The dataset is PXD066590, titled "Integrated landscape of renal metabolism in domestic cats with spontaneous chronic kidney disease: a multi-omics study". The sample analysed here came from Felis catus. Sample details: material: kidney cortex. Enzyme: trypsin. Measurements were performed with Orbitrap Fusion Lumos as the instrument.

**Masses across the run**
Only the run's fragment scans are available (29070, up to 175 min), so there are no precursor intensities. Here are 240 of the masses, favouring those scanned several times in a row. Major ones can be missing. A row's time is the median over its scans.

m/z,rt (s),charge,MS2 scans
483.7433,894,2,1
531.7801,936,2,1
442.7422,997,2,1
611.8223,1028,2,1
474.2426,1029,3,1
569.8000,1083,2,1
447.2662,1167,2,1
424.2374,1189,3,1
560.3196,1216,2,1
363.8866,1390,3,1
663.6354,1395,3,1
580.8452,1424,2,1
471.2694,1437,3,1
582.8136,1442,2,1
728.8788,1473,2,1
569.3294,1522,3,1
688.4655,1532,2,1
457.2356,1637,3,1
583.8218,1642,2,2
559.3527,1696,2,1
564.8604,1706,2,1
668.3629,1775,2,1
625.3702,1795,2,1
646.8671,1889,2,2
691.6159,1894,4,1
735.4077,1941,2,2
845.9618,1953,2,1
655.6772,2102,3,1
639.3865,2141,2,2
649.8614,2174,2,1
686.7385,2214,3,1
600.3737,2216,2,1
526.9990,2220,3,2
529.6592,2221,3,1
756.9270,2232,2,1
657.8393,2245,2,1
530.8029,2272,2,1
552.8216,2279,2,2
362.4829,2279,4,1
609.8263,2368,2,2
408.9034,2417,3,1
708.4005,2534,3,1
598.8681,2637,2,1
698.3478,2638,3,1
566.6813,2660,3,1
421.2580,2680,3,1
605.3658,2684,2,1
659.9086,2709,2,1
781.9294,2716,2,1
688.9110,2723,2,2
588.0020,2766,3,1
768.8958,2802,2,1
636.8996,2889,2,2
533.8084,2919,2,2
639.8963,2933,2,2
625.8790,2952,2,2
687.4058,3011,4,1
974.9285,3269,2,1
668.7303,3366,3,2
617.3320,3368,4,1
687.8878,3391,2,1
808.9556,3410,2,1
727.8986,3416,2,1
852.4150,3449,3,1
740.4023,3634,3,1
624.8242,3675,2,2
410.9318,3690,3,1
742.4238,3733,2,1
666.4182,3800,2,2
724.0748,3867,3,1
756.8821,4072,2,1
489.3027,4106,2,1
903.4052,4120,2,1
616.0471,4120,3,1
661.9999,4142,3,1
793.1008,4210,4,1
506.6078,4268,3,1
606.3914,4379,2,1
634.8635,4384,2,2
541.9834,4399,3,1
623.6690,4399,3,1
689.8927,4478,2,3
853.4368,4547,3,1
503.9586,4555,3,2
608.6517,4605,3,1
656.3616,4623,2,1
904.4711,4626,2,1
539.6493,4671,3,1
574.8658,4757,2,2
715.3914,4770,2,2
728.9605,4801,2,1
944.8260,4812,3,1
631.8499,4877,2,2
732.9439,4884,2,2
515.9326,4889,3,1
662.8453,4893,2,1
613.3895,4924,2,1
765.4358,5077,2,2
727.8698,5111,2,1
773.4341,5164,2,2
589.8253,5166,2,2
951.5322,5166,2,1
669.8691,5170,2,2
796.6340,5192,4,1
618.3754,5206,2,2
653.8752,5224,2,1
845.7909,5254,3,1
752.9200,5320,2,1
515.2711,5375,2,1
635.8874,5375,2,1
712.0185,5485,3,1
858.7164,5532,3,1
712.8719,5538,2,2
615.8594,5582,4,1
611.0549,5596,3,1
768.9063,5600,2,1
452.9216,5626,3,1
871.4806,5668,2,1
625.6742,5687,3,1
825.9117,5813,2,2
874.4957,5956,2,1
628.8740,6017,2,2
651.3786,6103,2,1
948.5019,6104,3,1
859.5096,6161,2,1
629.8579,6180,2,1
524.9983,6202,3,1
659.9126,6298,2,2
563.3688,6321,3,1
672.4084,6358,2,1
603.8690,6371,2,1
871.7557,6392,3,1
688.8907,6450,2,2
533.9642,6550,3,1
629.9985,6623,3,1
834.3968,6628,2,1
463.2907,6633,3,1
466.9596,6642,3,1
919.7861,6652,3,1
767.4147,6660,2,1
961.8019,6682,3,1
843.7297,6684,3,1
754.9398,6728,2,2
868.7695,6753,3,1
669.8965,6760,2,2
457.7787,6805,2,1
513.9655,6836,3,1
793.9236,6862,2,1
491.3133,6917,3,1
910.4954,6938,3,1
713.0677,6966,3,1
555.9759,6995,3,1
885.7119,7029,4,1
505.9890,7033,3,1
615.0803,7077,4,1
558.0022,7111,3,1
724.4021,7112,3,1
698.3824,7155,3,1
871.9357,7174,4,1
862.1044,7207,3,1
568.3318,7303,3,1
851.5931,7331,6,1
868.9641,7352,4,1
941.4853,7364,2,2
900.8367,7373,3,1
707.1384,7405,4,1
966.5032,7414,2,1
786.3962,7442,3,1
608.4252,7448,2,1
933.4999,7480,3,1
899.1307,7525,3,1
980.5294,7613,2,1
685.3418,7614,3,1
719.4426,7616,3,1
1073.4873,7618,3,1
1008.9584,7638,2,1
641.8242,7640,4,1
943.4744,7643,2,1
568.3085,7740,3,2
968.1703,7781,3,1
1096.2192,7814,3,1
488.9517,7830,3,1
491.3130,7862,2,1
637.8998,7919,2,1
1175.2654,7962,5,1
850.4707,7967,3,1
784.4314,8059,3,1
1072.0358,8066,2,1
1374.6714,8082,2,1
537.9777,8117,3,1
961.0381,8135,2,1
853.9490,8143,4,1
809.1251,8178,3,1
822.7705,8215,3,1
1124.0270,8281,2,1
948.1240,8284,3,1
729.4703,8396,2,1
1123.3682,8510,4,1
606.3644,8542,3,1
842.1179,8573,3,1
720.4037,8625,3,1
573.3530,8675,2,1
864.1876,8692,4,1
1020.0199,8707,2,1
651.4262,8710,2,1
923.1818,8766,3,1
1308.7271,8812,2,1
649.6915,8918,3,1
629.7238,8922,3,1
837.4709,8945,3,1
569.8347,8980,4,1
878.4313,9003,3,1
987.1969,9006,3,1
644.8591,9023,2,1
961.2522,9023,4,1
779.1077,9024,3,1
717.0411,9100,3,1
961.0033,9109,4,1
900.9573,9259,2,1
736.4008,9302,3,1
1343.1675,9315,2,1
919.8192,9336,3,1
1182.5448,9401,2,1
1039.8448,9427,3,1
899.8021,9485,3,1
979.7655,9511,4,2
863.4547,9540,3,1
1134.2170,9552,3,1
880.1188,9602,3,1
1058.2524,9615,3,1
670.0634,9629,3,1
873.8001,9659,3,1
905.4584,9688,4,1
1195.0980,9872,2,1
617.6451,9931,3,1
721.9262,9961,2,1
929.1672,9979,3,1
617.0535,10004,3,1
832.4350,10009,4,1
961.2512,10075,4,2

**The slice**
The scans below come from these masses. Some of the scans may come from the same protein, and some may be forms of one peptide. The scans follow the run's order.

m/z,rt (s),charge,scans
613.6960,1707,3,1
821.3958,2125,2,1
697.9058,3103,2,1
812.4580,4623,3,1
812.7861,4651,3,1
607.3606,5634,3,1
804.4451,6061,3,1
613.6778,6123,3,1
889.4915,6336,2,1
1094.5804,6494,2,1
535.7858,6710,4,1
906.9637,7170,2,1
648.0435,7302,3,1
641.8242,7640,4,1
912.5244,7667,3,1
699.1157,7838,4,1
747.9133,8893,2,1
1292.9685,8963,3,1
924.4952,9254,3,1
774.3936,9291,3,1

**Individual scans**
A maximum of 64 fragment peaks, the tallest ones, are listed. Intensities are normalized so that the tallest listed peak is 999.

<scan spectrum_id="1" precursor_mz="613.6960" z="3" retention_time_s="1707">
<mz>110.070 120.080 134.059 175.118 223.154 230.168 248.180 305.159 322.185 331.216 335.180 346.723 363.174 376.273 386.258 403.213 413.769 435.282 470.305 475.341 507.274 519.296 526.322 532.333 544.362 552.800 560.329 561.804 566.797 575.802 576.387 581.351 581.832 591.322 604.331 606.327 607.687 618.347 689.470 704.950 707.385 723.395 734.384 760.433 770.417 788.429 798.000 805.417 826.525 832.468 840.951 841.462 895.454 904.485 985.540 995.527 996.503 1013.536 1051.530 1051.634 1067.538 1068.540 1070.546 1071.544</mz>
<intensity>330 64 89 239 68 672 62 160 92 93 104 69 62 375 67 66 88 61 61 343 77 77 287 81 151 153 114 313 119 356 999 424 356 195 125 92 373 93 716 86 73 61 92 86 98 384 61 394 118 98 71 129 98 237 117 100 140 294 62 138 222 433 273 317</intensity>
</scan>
Peptide: EDSVK(+229.16)PGAHLTVK(+229.16)
Assignment confidence: confident
Competing matches: none found
Source protein: RRM domain-containing protein (HNRNPA3, A0ABI7ZHC8)
Annotated peaks: y1 376.273, y2 475.341, y3 576.387, y4 689.470, y5 826.525, y5²⁺ 413.769, y8 1051.634, y8²⁺ 526.322, y9²⁺ 704.950, y11²⁺ 798.000, y11³⁺ 532.333, b5 788.429, b8 1013.536, b8²⁺ 507.274, b9²⁺ 575.802, b5-H2O 770.417, b8-H2O 995.527, b8-NH3 996.503, b9-H2O²⁺ 566.797, b12-H2O²⁺ 723.395, a5 760.433, a8 985.540, precursor-H2O³⁺ 607.687, AHL internal 322.185, PGAH internal 363.174, SVK(+229.16) internal 544.362, immonium H 110.070, intact tag 230.168

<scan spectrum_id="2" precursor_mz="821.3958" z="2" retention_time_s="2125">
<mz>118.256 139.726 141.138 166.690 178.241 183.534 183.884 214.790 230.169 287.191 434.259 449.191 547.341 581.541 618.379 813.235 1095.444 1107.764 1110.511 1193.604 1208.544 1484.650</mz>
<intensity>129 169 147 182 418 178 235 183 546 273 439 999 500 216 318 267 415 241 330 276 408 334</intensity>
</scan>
Peptide: (+229.16)-GFIASQGTSDGC(+57.02)GR
Assignment confidence: fairly confident
Competing matches: none found
Source protein: PH domain-containing protein (DEF6, A0ABI8A342)
Annotated peaks: y4 449.191, y11 1095.444, b1 287.191, b2 434.259, b3 547.341, b4 618.379, b10 1193.604, intact tag 230.169

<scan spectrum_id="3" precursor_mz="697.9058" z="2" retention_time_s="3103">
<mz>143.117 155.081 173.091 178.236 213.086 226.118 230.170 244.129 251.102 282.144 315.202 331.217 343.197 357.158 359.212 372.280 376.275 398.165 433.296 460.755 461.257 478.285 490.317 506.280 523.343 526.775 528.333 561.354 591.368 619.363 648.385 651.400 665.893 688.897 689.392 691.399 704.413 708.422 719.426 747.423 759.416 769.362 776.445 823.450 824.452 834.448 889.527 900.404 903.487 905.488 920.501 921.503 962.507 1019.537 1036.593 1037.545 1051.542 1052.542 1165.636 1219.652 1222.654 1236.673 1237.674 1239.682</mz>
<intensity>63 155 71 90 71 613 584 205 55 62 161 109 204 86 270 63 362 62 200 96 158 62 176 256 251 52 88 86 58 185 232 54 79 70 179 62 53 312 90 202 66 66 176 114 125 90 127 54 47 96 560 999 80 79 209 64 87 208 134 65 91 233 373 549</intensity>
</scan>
Peptide: (+229.16)-EFLQSQGK(+229.16)
Assignment confidence: confident
Competing matches: none found
Source protein: Peptidase M1 leukotriene A4 hydrolase/aminopeptidase C-terminal domain-containing protein (RNPEP, A0ABI7YND1)
Annotated peaks: y1 376.275, y2 433.296, y3 561.354, y4 648.385, y5 776.445, y6 889.527, y7 1036.593, b1 359.212, b2 506.280, b3 619.363, b4 747.423, b5 834.448, b6 962.507, b7 1019.537, y5-NH3 759.416, a1 331.217, a2 478.285, a3 591.368, a4 719.426, precursor-H2O²⁺ 688.897, precursor-NH3²⁺ 689.392, intact tag 230.170

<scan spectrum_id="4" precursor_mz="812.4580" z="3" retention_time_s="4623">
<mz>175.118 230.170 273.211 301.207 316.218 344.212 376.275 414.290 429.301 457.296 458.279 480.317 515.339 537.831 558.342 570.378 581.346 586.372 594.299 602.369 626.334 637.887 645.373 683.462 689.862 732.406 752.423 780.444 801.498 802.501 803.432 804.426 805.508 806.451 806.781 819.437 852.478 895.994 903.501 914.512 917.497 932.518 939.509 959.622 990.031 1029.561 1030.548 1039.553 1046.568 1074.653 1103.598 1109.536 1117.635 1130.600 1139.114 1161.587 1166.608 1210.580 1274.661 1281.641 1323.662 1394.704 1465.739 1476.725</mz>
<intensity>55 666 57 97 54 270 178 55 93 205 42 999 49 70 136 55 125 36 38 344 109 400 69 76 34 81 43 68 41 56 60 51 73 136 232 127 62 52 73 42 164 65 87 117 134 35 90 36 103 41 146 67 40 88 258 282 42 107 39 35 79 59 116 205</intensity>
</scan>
Peptide: (+229.16)-NLTSSSLNDISDK(+229.16)PEK(+229.16)
Assignment confidence: confident
Competing matches: none found
Source protein: Anion exchange protein (SLC4A4, A0ABI7XV37)
Annotated peaks: y1 376.275, y3 602.369, y4 959.622, y4²⁺ 480.317, y5 1074.653, y5²⁺ 537.831, y6²⁺ 581.346, y7²⁺ 637.887, y9²⁺ 752.423, y11²⁺ 852.478, y12²⁺ 895.994, y13²⁺ 939.509, y14²⁺ 990.031, b1 344.212, b2 457.296, b3 558.342, b4 645.373, b5 732.406, b6 819.437, b7 932.518, b8 1046.568, b9 1161.587, b10 1274.661, b12 1476.725, b13²⁺ 917.497, b15²⁺ 1030.548, b7-H2O 914.512, a1 316.218, a2 429.301, precursor-H2O³⁺ 806.451, precursor-NH3³⁺ 806.781, intact tag 230.170

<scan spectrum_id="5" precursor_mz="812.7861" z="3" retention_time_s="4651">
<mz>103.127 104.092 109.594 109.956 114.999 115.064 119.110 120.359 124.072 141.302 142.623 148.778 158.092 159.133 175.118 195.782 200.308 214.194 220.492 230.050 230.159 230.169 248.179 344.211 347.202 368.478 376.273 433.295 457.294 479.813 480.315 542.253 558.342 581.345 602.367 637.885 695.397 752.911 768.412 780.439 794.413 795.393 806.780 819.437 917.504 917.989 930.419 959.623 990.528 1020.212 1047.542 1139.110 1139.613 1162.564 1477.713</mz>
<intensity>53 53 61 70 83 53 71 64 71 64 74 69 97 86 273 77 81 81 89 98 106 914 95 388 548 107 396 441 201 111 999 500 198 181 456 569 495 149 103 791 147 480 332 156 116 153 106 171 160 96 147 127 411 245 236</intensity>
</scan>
Against scan 4, this peptide measures about 0.98 Da heavier. Shared peaks include scan 4's b3, b6, y1, y3, y4, y4²⁺, y6²⁺ and y7²⁺. Shifted by that mass, divided by the ion's charge: that scan's b8 to 1047.542, b9 to 1162.564, b12 to 1477.713, b13²⁺ to 917.989, y9²⁺ to 752.911.
Peptide: (+229.16)-NLTSSSLN(+0.98)DISDK(+229.16)PEK(+229.16)
Assignment confidence: confident
Competing matches: none found
Source protein: Anion exchange protein (SLC4A4, A0ABI7XV37)
Annotated peaks: y1 376.273, y3 602.367, y4 959.623, y4²⁺ 480.315, y6²⁺ 581.345, y7²⁺ 637.885, y8²⁺ 695.397, y9²⁺ 752.911, y14²⁺ 990.528, b1 344.211, b2 457.294, b3 558.342, b6 819.437, b8 1047.542, b9 1162.564, b12 1477.713, b13²⁺ 917.989, precursor-H2O³⁺ 806.780, intact tag 230.169

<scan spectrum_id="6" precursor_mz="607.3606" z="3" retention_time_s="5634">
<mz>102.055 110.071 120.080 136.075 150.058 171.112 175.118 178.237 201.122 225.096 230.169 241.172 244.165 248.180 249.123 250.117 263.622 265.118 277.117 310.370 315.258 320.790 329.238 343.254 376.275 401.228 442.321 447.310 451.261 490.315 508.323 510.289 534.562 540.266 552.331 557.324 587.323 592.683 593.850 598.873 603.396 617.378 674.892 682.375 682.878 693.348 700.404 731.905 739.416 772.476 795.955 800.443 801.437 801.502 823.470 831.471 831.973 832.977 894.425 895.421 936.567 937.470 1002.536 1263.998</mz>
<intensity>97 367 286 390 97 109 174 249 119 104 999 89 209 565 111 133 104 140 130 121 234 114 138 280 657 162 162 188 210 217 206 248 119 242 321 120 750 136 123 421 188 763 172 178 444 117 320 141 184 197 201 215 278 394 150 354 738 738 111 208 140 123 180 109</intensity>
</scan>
Peptide: (+229.16)-LEDIYRPTINK(+229.16)
Assignment confidence: confident
Competing matches: none found
Source protein: WD repeat-containing protein 91 (WDR91, A0ABI7WWP8)
Annotated peaks: y1 376.275, y2 490.315, y3 603.396, y5 801.502, y8²⁺ 617.378, y9²⁺ 674.892, y10²⁺ 739.416, b1 343.254, b3 587.323, b4 700.404, b6²⁺ 510.289, b6-NH3 1002.536, a1 315.258, immonium E 102.055, immonium Y 136.075, intact tag 230.169

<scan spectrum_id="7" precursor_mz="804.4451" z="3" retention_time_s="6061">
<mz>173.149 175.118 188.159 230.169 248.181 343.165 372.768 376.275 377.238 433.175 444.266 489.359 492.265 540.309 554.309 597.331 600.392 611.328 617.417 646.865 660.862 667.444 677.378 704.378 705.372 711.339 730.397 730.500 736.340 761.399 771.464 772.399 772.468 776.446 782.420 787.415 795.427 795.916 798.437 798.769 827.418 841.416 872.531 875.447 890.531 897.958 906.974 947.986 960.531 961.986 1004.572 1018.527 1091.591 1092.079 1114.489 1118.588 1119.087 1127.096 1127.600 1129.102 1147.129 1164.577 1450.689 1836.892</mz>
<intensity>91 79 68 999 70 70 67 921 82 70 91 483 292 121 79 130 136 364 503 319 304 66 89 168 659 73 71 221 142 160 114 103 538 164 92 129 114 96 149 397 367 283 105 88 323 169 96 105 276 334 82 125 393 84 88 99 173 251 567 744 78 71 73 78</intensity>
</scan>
Peptide: (+229.16)-FDEK(+229.16)ENVSNC(+57.02)IQLK(+229.16)
Assignment confidence: confident
Competing matches: none found
Source protein: Malignant T-cell-amplified sequence (MCTS1, A0ABI7XMZ8)
Annotated peaks: y1 376.275, y2 489.359, y3 617.417, y4 730.500, y5 890.531, y6 1004.572, y12²⁺ 960.531, b1 377.238, b2 492.265, b5²⁺ 554.309, b6²⁺ 611.328, b7²⁺ 660.862, b8²⁺ 704.378, b9²⁺ 761.399, b10²⁺ 841.416, b11²⁺ 897.958, b12²⁺ 961.986, b13²⁺ 1018.527, y3-NH3 600.392, precursor-H2O³⁺ 798.437, precursor-NH3³⁺ 798.769, intact tag 230.169

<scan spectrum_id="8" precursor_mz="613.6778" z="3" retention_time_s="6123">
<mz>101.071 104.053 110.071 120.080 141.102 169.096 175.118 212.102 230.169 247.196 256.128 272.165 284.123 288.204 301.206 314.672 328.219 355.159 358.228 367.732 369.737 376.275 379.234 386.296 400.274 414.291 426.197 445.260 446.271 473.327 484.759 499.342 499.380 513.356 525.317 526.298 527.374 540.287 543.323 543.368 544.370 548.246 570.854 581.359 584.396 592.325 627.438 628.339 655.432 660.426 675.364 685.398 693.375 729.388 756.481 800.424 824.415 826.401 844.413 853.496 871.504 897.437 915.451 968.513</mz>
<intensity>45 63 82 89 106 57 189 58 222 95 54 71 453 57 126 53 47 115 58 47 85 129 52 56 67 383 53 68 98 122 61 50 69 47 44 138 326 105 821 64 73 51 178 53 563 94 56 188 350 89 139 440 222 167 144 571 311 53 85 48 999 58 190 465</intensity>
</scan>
Peptide: (+229.16)-ALIGATDPADAAPGTIR
Assignment confidence: confident
Competing matches: none found
Source protein: nucleoside-diphosphate kinase (A0ABI7WED9)
Annotated peaks: y1 175.118, y2 288.204, y4 446.271, y5 543.323, y5²⁺ 272.165, y7 685.398, y8 800.424, y10 968.513, y10²⁺ 484.759, b1 301.206, b2 414.291, b3 527.374, b4 584.396, b5 655.432, b6 756.481, b7 871.504, y5-H2O 525.317, y5-NH3 526.298, b7-H2O 853.496, a2 386.296, a3 499.380, a5 627.438, PA-CO internal 141.102, PA internal 169.096, PGT internal 256.128, DPA internal 284.123, PADA internal 355.159, PADAA internal 426.197, intact tag 230.169
Likely also present: (+229.16)-QSFTMVADTPENLR (3+, m/z 613.31): b2 445.260, b3 592.325, y5 628.339, b4 693.375, y6 729.388, b5 824.415, y7 844.413, y8 915.451

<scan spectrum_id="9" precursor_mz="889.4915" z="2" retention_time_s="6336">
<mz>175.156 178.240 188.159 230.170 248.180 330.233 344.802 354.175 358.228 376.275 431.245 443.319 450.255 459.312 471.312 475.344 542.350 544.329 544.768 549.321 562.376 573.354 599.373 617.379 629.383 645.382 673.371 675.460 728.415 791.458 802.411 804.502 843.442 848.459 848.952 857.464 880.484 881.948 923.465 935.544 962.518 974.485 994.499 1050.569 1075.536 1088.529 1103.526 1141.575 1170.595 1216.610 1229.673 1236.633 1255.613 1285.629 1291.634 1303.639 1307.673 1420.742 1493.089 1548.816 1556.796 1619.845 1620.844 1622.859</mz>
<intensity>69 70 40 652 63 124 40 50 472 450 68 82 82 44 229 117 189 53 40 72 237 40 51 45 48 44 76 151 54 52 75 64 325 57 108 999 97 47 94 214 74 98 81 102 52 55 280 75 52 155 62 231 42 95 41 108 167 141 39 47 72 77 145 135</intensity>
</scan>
Peptide: (+229.16)-QLAGEDMEISVK(+229.16)
Assignment confidence: confident
Competing matches: none found
Source protein: Calpain-1 catalytic subunit (IARS1, A0ABI7ZY33)
Annotated peaks: y1 376.275, y2 475.344, y3 562.376, y4 675.460, y5 804.502, y6 935.544, y7 1050.569, y9 1236.633, y10 1307.673, y11 1420.742, b1 358.228, b2 471.312, b3 542.350, b4 599.373, b5 728.415, b6 843.442, b7 974.485, b8 1103.526, b9 1216.610, b10 1303.639, b10-H2O 1285.629, a1 330.233, a2 443.319, a8 1075.536, precursor-H2O²⁺ 880.484, intact tag 230.170

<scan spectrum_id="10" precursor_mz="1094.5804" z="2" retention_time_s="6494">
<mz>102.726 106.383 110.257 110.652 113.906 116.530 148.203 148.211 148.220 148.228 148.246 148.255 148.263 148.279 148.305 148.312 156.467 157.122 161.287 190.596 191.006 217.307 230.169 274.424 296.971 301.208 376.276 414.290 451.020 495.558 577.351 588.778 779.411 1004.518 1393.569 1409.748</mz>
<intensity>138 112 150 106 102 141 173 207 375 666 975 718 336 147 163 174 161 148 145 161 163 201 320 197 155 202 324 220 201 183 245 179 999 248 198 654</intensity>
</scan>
Peptide: (+229.16)-ALYSDPQSSETSAFVK(+229.16)
Assignment confidence: fairly confident
Competing matches: none found
Source protein: Carboxypeptidase (SCPEP1, A0ABI7ZWC6)
Annotated peaks: y1 376.276, y11 1409.748, b1 301.208, b2 414.290, b3 577.351, b5 779.411, b7 1004.518, intact tag 230.169

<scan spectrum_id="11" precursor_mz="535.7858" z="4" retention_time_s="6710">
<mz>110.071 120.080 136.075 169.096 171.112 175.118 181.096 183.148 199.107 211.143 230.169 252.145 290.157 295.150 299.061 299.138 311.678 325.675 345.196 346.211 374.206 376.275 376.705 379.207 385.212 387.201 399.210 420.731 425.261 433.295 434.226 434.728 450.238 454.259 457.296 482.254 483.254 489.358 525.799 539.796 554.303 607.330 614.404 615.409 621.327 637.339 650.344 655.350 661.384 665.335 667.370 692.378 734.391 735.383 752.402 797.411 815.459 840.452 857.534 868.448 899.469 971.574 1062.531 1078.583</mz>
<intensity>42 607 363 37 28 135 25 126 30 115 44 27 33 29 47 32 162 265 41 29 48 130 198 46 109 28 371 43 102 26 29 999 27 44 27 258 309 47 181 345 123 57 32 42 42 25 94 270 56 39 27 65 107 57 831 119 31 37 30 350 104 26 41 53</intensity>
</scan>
Peptide: (+229.16)-DHPAFAPLYFPTELHR
Assignment confidence: confident
Competing matches: none found
Source protein: heme oxygenase (biliverdin-producing) (HMOX2, A0ABI7WGS2)
Annotated peaks: y1 175.118, y3 425.261, y4 554.303, y5 655.350, y6 752.402, y6²⁺ 376.705, y7 899.469, y7²⁺ 450.238, y8 1062.531, b1 345.196, b2 482.254, b3²⁺ 290.157, b4 650.344, b4²⁺ 325.675, b5 797.411, b5²⁺ 399.210, b6 868.448, b6²⁺ 434.728, b7²⁺ 483.254, b8 1078.583, b8²⁺ 539.796, b9²⁺ 621.327, y2-NH3 295.150, y5-H2O 637.339, y6-H2O 734.391, y6-NH3 735.383, a2 454.259, a6 840.452, PA internal 169.096, PT-CO internal 171.112, PT-H2O internal 181.096, PL-CO internal 183.148, PT internal 199.107, PL internal 211.143, PLY internal 374.206, PAFA internal 387.201, immonium H 110.071, immonium F 120.080, immonium Y 136.075, intact tag 230.169

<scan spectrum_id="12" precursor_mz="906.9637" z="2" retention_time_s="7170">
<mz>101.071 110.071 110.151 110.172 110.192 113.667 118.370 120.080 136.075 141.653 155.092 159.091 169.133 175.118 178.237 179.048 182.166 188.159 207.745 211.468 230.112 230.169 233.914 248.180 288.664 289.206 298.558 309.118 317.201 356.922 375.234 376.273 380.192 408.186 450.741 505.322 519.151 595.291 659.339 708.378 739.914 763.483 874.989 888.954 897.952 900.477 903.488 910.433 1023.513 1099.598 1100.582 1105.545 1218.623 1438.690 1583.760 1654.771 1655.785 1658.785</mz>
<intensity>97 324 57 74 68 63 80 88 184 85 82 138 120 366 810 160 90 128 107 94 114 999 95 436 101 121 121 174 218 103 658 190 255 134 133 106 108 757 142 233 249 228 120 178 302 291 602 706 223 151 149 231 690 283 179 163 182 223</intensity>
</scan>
Peptide: (+229.16)-SYDLSDITQADLSR
Assignment confidence: confident
Competing matches: none found
Source protein: Calponin-homology (CH) domain-containing protein (LRCH4, A0ABI7W8N1)
Annotated peaks: y1 175.118, y3 375.234, y8 903.488, y10 1105.545, y11 1218.623, b1 317.201, b3 595.291, b4 708.378, b6 910.433, b7 1023.513, b11 1438.690, a1 289.206, precursor-H2O²⁺ 897.952, TQ internal 230.112, immonium Q 101.071, immonium Y 136.075, intact tag 230.169

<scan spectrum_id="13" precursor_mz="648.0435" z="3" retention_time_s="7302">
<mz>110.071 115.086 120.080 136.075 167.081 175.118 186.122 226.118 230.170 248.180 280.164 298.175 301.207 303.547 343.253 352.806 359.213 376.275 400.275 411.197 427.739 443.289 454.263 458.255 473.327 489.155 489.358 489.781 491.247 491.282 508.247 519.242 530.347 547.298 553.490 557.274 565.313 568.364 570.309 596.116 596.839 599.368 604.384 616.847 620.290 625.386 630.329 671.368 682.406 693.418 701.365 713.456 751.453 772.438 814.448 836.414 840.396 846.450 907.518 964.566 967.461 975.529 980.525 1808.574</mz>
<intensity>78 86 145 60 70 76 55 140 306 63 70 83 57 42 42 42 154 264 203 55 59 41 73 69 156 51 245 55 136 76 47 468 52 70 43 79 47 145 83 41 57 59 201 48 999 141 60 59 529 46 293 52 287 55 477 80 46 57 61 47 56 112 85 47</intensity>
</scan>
Peptide: (+229.16)-AVPAGGPQANVFDLK(+229.16)
Assignment confidence: confident
Competing matches: none found
Source protein: Major facilitator superfamily (MFS) profile domain-containing protein (SLC22A18, A0ABI7W2X0)
Annotated peaks: y1 376.275, y2 489.358, y3 604.384, y4 751.453, y6 964.566, b1 301.207, b2 400.275, b4 568.364, b5 625.386, b6 682.406, b8 907.518, PAG internal 226.118, PQAN internal 411.197, PAGGPQ internal 508.247, immonium F 120.080, intact tag 230.170

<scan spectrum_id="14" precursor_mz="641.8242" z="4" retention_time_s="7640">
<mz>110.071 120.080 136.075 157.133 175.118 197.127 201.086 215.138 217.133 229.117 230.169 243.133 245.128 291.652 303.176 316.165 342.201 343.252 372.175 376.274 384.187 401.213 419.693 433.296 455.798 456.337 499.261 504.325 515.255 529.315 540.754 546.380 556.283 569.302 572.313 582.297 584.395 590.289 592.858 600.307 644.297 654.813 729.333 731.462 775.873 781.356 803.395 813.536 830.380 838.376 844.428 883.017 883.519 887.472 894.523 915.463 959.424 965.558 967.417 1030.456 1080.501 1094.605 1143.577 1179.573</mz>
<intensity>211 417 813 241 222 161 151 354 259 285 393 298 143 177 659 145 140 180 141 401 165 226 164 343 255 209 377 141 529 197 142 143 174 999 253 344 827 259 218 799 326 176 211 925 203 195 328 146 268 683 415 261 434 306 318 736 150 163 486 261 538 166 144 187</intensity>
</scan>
Peptide: RDVQTPFAVELEVLEGHEPDAGR
Assignment confidence: confident
Competing matches: none found
Source protein: Acyl-CoA thioesterase 2 (LOC101092274, A0ABI8A1C5)
Annotated peaks: y1 175.118, y3 303.176, y5 515.255, y6 644.297, y7 781.356, y8 838.376, y8²⁺ 419.693, y9 967.417, y10 1080.501, y10²⁺ 540.754, y11 1179.573, y11²⁺ 590.289, y12²⁺ 654.813, y14²⁺ 775.873, y22³⁺ 803.395, b4 499.261, b5 600.307, b7 844.428, b8 915.463, b10 1143.577, b5-H2O 582.297, b5-H2O²⁺ 291.652, a5 572.313, a8 887.472, EL-CO internal 215.138, PF-CO internal 217.133, VE internal 229.117, EL internal 243.133, PF internal 245.128, PFA internal 316.165, VEL internal 342.201, ELE internal 372.175, immonium H 110.071, immonium F 120.080

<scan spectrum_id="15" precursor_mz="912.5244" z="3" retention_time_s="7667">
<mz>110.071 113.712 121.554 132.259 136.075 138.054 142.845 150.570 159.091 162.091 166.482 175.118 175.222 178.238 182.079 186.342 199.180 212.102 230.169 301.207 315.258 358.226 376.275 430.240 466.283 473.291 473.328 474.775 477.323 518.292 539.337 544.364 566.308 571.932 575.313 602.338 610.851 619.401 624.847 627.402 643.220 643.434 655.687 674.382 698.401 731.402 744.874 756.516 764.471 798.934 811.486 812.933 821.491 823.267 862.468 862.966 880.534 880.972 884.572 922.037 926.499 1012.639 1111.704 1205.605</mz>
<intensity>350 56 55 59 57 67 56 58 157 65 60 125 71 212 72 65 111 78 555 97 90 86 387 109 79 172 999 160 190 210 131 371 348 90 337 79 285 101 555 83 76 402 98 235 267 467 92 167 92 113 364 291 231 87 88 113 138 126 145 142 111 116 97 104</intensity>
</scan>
Peptide: (+229.16)-ATAPQLHSNVVNYVQQIVAPK(+229.16)
Assignment confidence: confident
Competing matches: none found
Source protein: Peptidase M1 leukotriene A4 hydrolase/aminopeptidase C-terminal domain-containing protein (RNPEP, A0ABI7YND1)
Annotated peaks: y1 376.275, y2 473.328, y3 544.364, y4 643.434, y5 756.516, y6 884.572, y7 1012.639, y8 1111.704, b1 301.207, b3 473.291, b5 698.401, b6 811.486, b7²⁺ 474.775, b8²⁺ 518.292, b9²⁺ 575.313, b10²⁺ 624.847, b11²⁺ 674.382, b12²⁺ 731.402, b13²⁺ 812.933, b14²⁺ 862.468, b15²⁺ 926.499, b9-H2O²⁺ 566.308, immonium H 110.071, immonium Y 136.075, intact tag 230.169, b14²⁺ iso1 862.966

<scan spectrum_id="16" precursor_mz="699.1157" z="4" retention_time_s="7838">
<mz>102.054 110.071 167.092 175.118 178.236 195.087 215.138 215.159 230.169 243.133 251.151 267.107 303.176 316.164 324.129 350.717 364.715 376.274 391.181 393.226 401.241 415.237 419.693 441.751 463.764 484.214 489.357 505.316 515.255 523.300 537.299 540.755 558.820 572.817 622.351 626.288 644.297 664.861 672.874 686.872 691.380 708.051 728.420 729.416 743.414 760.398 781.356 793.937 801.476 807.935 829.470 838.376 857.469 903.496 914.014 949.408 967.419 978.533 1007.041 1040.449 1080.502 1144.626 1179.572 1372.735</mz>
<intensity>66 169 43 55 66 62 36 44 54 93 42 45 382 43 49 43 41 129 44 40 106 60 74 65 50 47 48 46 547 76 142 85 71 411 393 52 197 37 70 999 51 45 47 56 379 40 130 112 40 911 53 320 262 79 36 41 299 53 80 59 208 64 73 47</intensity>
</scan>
Compared with scan 14, the neutral mass is about 229.17 Da heavier. The peaks in common include scan 14's y6, y7, y8, y8²⁺, y9, y10, y10²⁺ and y11. Moved by the same mass: scan 14's b4 to 728.420, b5 to 829.470, b8 to 1144.626, b10 to 1372.735.
Peptide: (+229.16)-RDVQTPFAVELEVLEGHEPDAGR
Assignment confidence: confident
Competing matches: none found
Source protein: Acyl-CoA thioesterase 2 (LOC101092274, A0ABI8A1C5)
Annotated peaks: y1 175.118, y3 303.176, y5 515.255, y6 644.297, y7 781.356, y7²⁺ 391.181, y8 838.376, y8²⁺ 419.693, y9 967.419, y9²⁺ 484.214, y10 1080.502, y10²⁺ 540.755, y11 1179.572, b2²⁺ 251.151, b4 728.420, b4²⁺ 364.715, b5 829.470, b5²⁺ 415.237, b6²⁺ 463.764, b7²⁺ 537.299, b8 1144.626, b8²⁺ 572.817, b9²⁺ 622.351, b10 1372.735, b10²⁺ 686.872, b11²⁺ 743.414, b12²⁺ 807.935, b13²⁺ 857.469, b14²⁺ 914.014, b15²⁺ 978.533, b16²⁺ 1007.041, b18³⁺ 760.398, y6-H2O 626.288, y9-H2O 949.408, a5 801.476, GH-CO internal 167.092, GH internal 195.087, EL-CO internal 215.138, EL internal 243.133, HE internal 267.107, PFA internal 316.164, EGH internal 324.129, immonium E 102.054, immonium H 110.071, intact tag 230.169

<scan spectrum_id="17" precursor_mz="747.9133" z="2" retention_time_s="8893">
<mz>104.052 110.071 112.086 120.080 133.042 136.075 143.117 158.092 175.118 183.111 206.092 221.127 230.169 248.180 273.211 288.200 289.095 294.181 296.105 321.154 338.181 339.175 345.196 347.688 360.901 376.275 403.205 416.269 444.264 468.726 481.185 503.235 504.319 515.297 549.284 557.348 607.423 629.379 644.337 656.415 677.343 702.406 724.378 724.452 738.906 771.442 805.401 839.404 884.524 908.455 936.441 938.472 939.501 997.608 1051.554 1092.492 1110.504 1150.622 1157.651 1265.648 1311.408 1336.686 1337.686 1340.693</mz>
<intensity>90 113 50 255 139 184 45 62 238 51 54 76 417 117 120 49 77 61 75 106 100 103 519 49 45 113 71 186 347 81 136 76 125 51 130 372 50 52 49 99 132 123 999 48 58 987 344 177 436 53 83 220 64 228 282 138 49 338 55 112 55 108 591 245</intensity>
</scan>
Peptide: (+229.16)-DVIVDLLC(+57.02)YR
Assignment confidence: confident
Competing matches: none found
Source protein: 2-oxoadipate dehydrogenase complex component E1 (DHTKD1, A0ABI7Y358)
Annotated peaks: y1 175.118, y2 338.181, y5 724.378, y6 839.404, y7 938.472, y8 1051.554, y9 1150.622, b1 345.196, b2 444.264, b3 557.348, b4 656.415, b5 771.442, b6 884.524, b7 997.608, y1-NH3 158.092, y2-NH3 321.154, y3-NH3 481.185, a2 416.269, precursor-H2O²⁺ 738.906, immonium R-NH3 112.086, immonium C(cam) 133.042, immonium Y 136.075, intact tag 230.169

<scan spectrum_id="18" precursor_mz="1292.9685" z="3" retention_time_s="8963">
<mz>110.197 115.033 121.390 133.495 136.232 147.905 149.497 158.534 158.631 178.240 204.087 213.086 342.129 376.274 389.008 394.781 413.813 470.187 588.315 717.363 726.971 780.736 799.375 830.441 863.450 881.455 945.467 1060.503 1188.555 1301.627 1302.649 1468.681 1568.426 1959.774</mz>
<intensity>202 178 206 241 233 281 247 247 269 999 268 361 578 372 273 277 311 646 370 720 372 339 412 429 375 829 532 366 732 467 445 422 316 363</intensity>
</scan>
Peptide: (+229.16)-AGTEELDDQIQANLPDEQVLSEEEIDENFK(+229.16)
Assignment confidence: fairly confident
Competing matches: none found
Source protein: Calpain-1 catalytic subunit (IARS1, A0ABI7ZY33)
Annotated peaks: y1 376.274, y5 881.455, y10 1468.681, b4 588.315, b5 717.363, b6 830.441, b7 945.467, b8 1060.503, b9 1188.555, b10 1301.627, y5-H2O 863.450, PD internal 213.086, PDE internal 342.129, PDEQ internal 470.187

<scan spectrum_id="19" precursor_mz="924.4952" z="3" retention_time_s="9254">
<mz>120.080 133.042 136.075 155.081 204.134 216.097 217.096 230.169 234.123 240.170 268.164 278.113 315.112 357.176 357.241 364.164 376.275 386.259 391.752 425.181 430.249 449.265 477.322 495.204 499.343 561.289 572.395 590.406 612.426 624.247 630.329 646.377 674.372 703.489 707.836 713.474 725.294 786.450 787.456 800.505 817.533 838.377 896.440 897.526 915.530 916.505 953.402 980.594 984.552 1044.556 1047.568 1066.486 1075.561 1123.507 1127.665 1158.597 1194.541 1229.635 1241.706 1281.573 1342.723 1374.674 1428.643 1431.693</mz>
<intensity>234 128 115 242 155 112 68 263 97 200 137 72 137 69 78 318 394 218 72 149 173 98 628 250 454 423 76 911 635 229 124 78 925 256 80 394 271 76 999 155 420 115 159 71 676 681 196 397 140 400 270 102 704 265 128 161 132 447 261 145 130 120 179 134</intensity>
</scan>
Peptide: (+229.16)-AEMLIEQNTDGVNFYNILTK(+229.16)
Assignment confidence: confident
Competing matches: none found
Source protein: Carboxypeptidase (SCPEP1, A0ABI7ZWC6)
Annotated peaks: y1 376.275, y2 477.322, y3 590.406, y4 703.489, y5 817.533, y6 980.594, y7 1127.665, y8 1241.706, b2 430.249, b3 561.289, b4 674.372, b5 787.456, b6 916.505, b7 1044.556, b8 1158.597, b10 1374.674, b11 1431.693, y3-H2O 572.395, y5-NH3 800.505, a4 646.377, NT internal 216.097, YN internal 278.113, NFY internal 425.181, immonium F 120.080, immonium Y 136.075, intact tag 230.169

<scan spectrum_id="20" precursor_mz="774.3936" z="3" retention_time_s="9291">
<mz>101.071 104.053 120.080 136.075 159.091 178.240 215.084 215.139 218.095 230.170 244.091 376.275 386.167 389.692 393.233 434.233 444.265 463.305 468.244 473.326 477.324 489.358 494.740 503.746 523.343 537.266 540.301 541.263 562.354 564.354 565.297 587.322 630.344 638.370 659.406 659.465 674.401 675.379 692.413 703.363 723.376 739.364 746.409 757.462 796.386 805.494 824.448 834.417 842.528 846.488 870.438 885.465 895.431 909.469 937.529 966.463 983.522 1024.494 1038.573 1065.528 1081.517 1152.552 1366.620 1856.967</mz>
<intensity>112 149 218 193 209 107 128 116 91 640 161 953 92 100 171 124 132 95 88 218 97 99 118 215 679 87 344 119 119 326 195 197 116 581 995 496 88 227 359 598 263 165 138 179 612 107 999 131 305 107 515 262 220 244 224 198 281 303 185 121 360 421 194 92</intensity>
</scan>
Peptide: (+229.16)-FC(+57.02)TTGIDGAMTIWDFK(+229.16)
Assignment confidence: confident
Competing matches: none found
Source protein: Actin-related protein 2/3 complex subunit (A0ABI7WC10)
Annotated peaks: y1 376.275, y2 523.343, y3 638.370, y4 824.448, y5 937.529, y6 1038.573, b2 537.266, b4 739.364, b5 796.386, b6 909.469, b7 1024.494, b8 1081.517, b9 1152.552, b11-H2O 1366.620, DGA internal 244.091, immonium M 104.053, immonium F 120.080, immonium W 159.091, intact tag 230.170

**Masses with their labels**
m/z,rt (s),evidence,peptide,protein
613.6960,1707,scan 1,EDSVK(+229.16)PGAHLTVK(+229.16),HNRNPA3
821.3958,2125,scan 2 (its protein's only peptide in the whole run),(+229.16)-GFIASQGTSDGC(+57.02)GR,DEF6 (rests on one peptide)
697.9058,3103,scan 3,(+229.16)-EFLQSQGK(+229.16),RNPEP
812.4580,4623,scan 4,(+229.16)-NLTSSSLNDISDK(+229.16)PEK(+229.16),SLC4A4
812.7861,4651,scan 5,(+229.16)-NLTSSSLN(+0.98)DISDK(+229.16)PEK(+229.16),SLC4A4
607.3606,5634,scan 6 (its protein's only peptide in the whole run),(+229.16)-LEDIYRPTINK(+229.16),WDR91 (rests on one peptide)
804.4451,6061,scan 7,(+229.16)-FDEK(+229.16)ENVSNC(+57.02)IQLK(+229.16),MCTS1
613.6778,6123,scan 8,(+229.16)-ALIGATDPADAAPGTIR,nucleoside-diphosphate kinase (A0ABI7WED9)
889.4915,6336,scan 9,(+229.16)-QLAGEDMEISVK(+229.16),IARS1
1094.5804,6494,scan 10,(+229.16)-ALYSDPQSSETSAFVK(+229.16),SCPEP1
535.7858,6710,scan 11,(+229.16)-DHPAFAPLYFPTELHR,HMOX2
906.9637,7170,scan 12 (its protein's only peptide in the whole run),(+229.16)-SYDLSDITQADLSR,LRCH4 (rests on one peptide)
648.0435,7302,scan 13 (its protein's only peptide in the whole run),(+229.16)-AVPAGGPQANVFDLK(+229.16),SLC22A18 (rests on one peptide)
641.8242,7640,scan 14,RDVQTPFAVELEVLEGHEPDAGR,Acyl-CoA thioesterase 2 (A0ABI8A1C5)
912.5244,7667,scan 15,(+229.16)-ATAPQLHSNVVNYVQQIVAPK(+229.16),RNPEP
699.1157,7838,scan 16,(+229.16)-RDVQTPFAVELEVLEGHEPDAGR,Acyl-CoA thioesterase 2 (A0ABI8A1C5)
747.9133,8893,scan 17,(+229.16)-DVIVDLLC(+57.02)YR,DHTKD1
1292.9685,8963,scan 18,(+229.16)-AGTEELDDQIQANLPDEQVLSEEEIDENFK(+229.16),IARS1
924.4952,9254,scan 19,(+229.16)-AEMLIEQNTDGVNFYNILTK(+229.16),SCPEP1
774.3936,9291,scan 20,(+229.16)-FC(+57.02)TTGIDGAMTIWDFK(+229.16),Actin-related protein 2/3 complex subunit (A0ABI7WC10)

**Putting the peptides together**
- Scans 3 and 15: 2 peptides of Peptidase M1 leukotriene A4 hydrolase/aminopeptidase C-terminal domain-containing protein (RNPEP, A0ABI7YND1). These scans cover residues 593-600 and 628-648 of its 650 residues.
- Scans 9 and 18: 2 peptides of Calpain-1 catalytic subunit (IARS1, A0ABI7ZY33). These scans cover residues 607-636 and 641-652 of its 802 residues.
- Scans 10 and 19: 2 peptides of Carboxypeptidase (SCPEP1, A0ABI7ZWC6). These scans cover residues 253-272 and 398-413 of its 449 residues.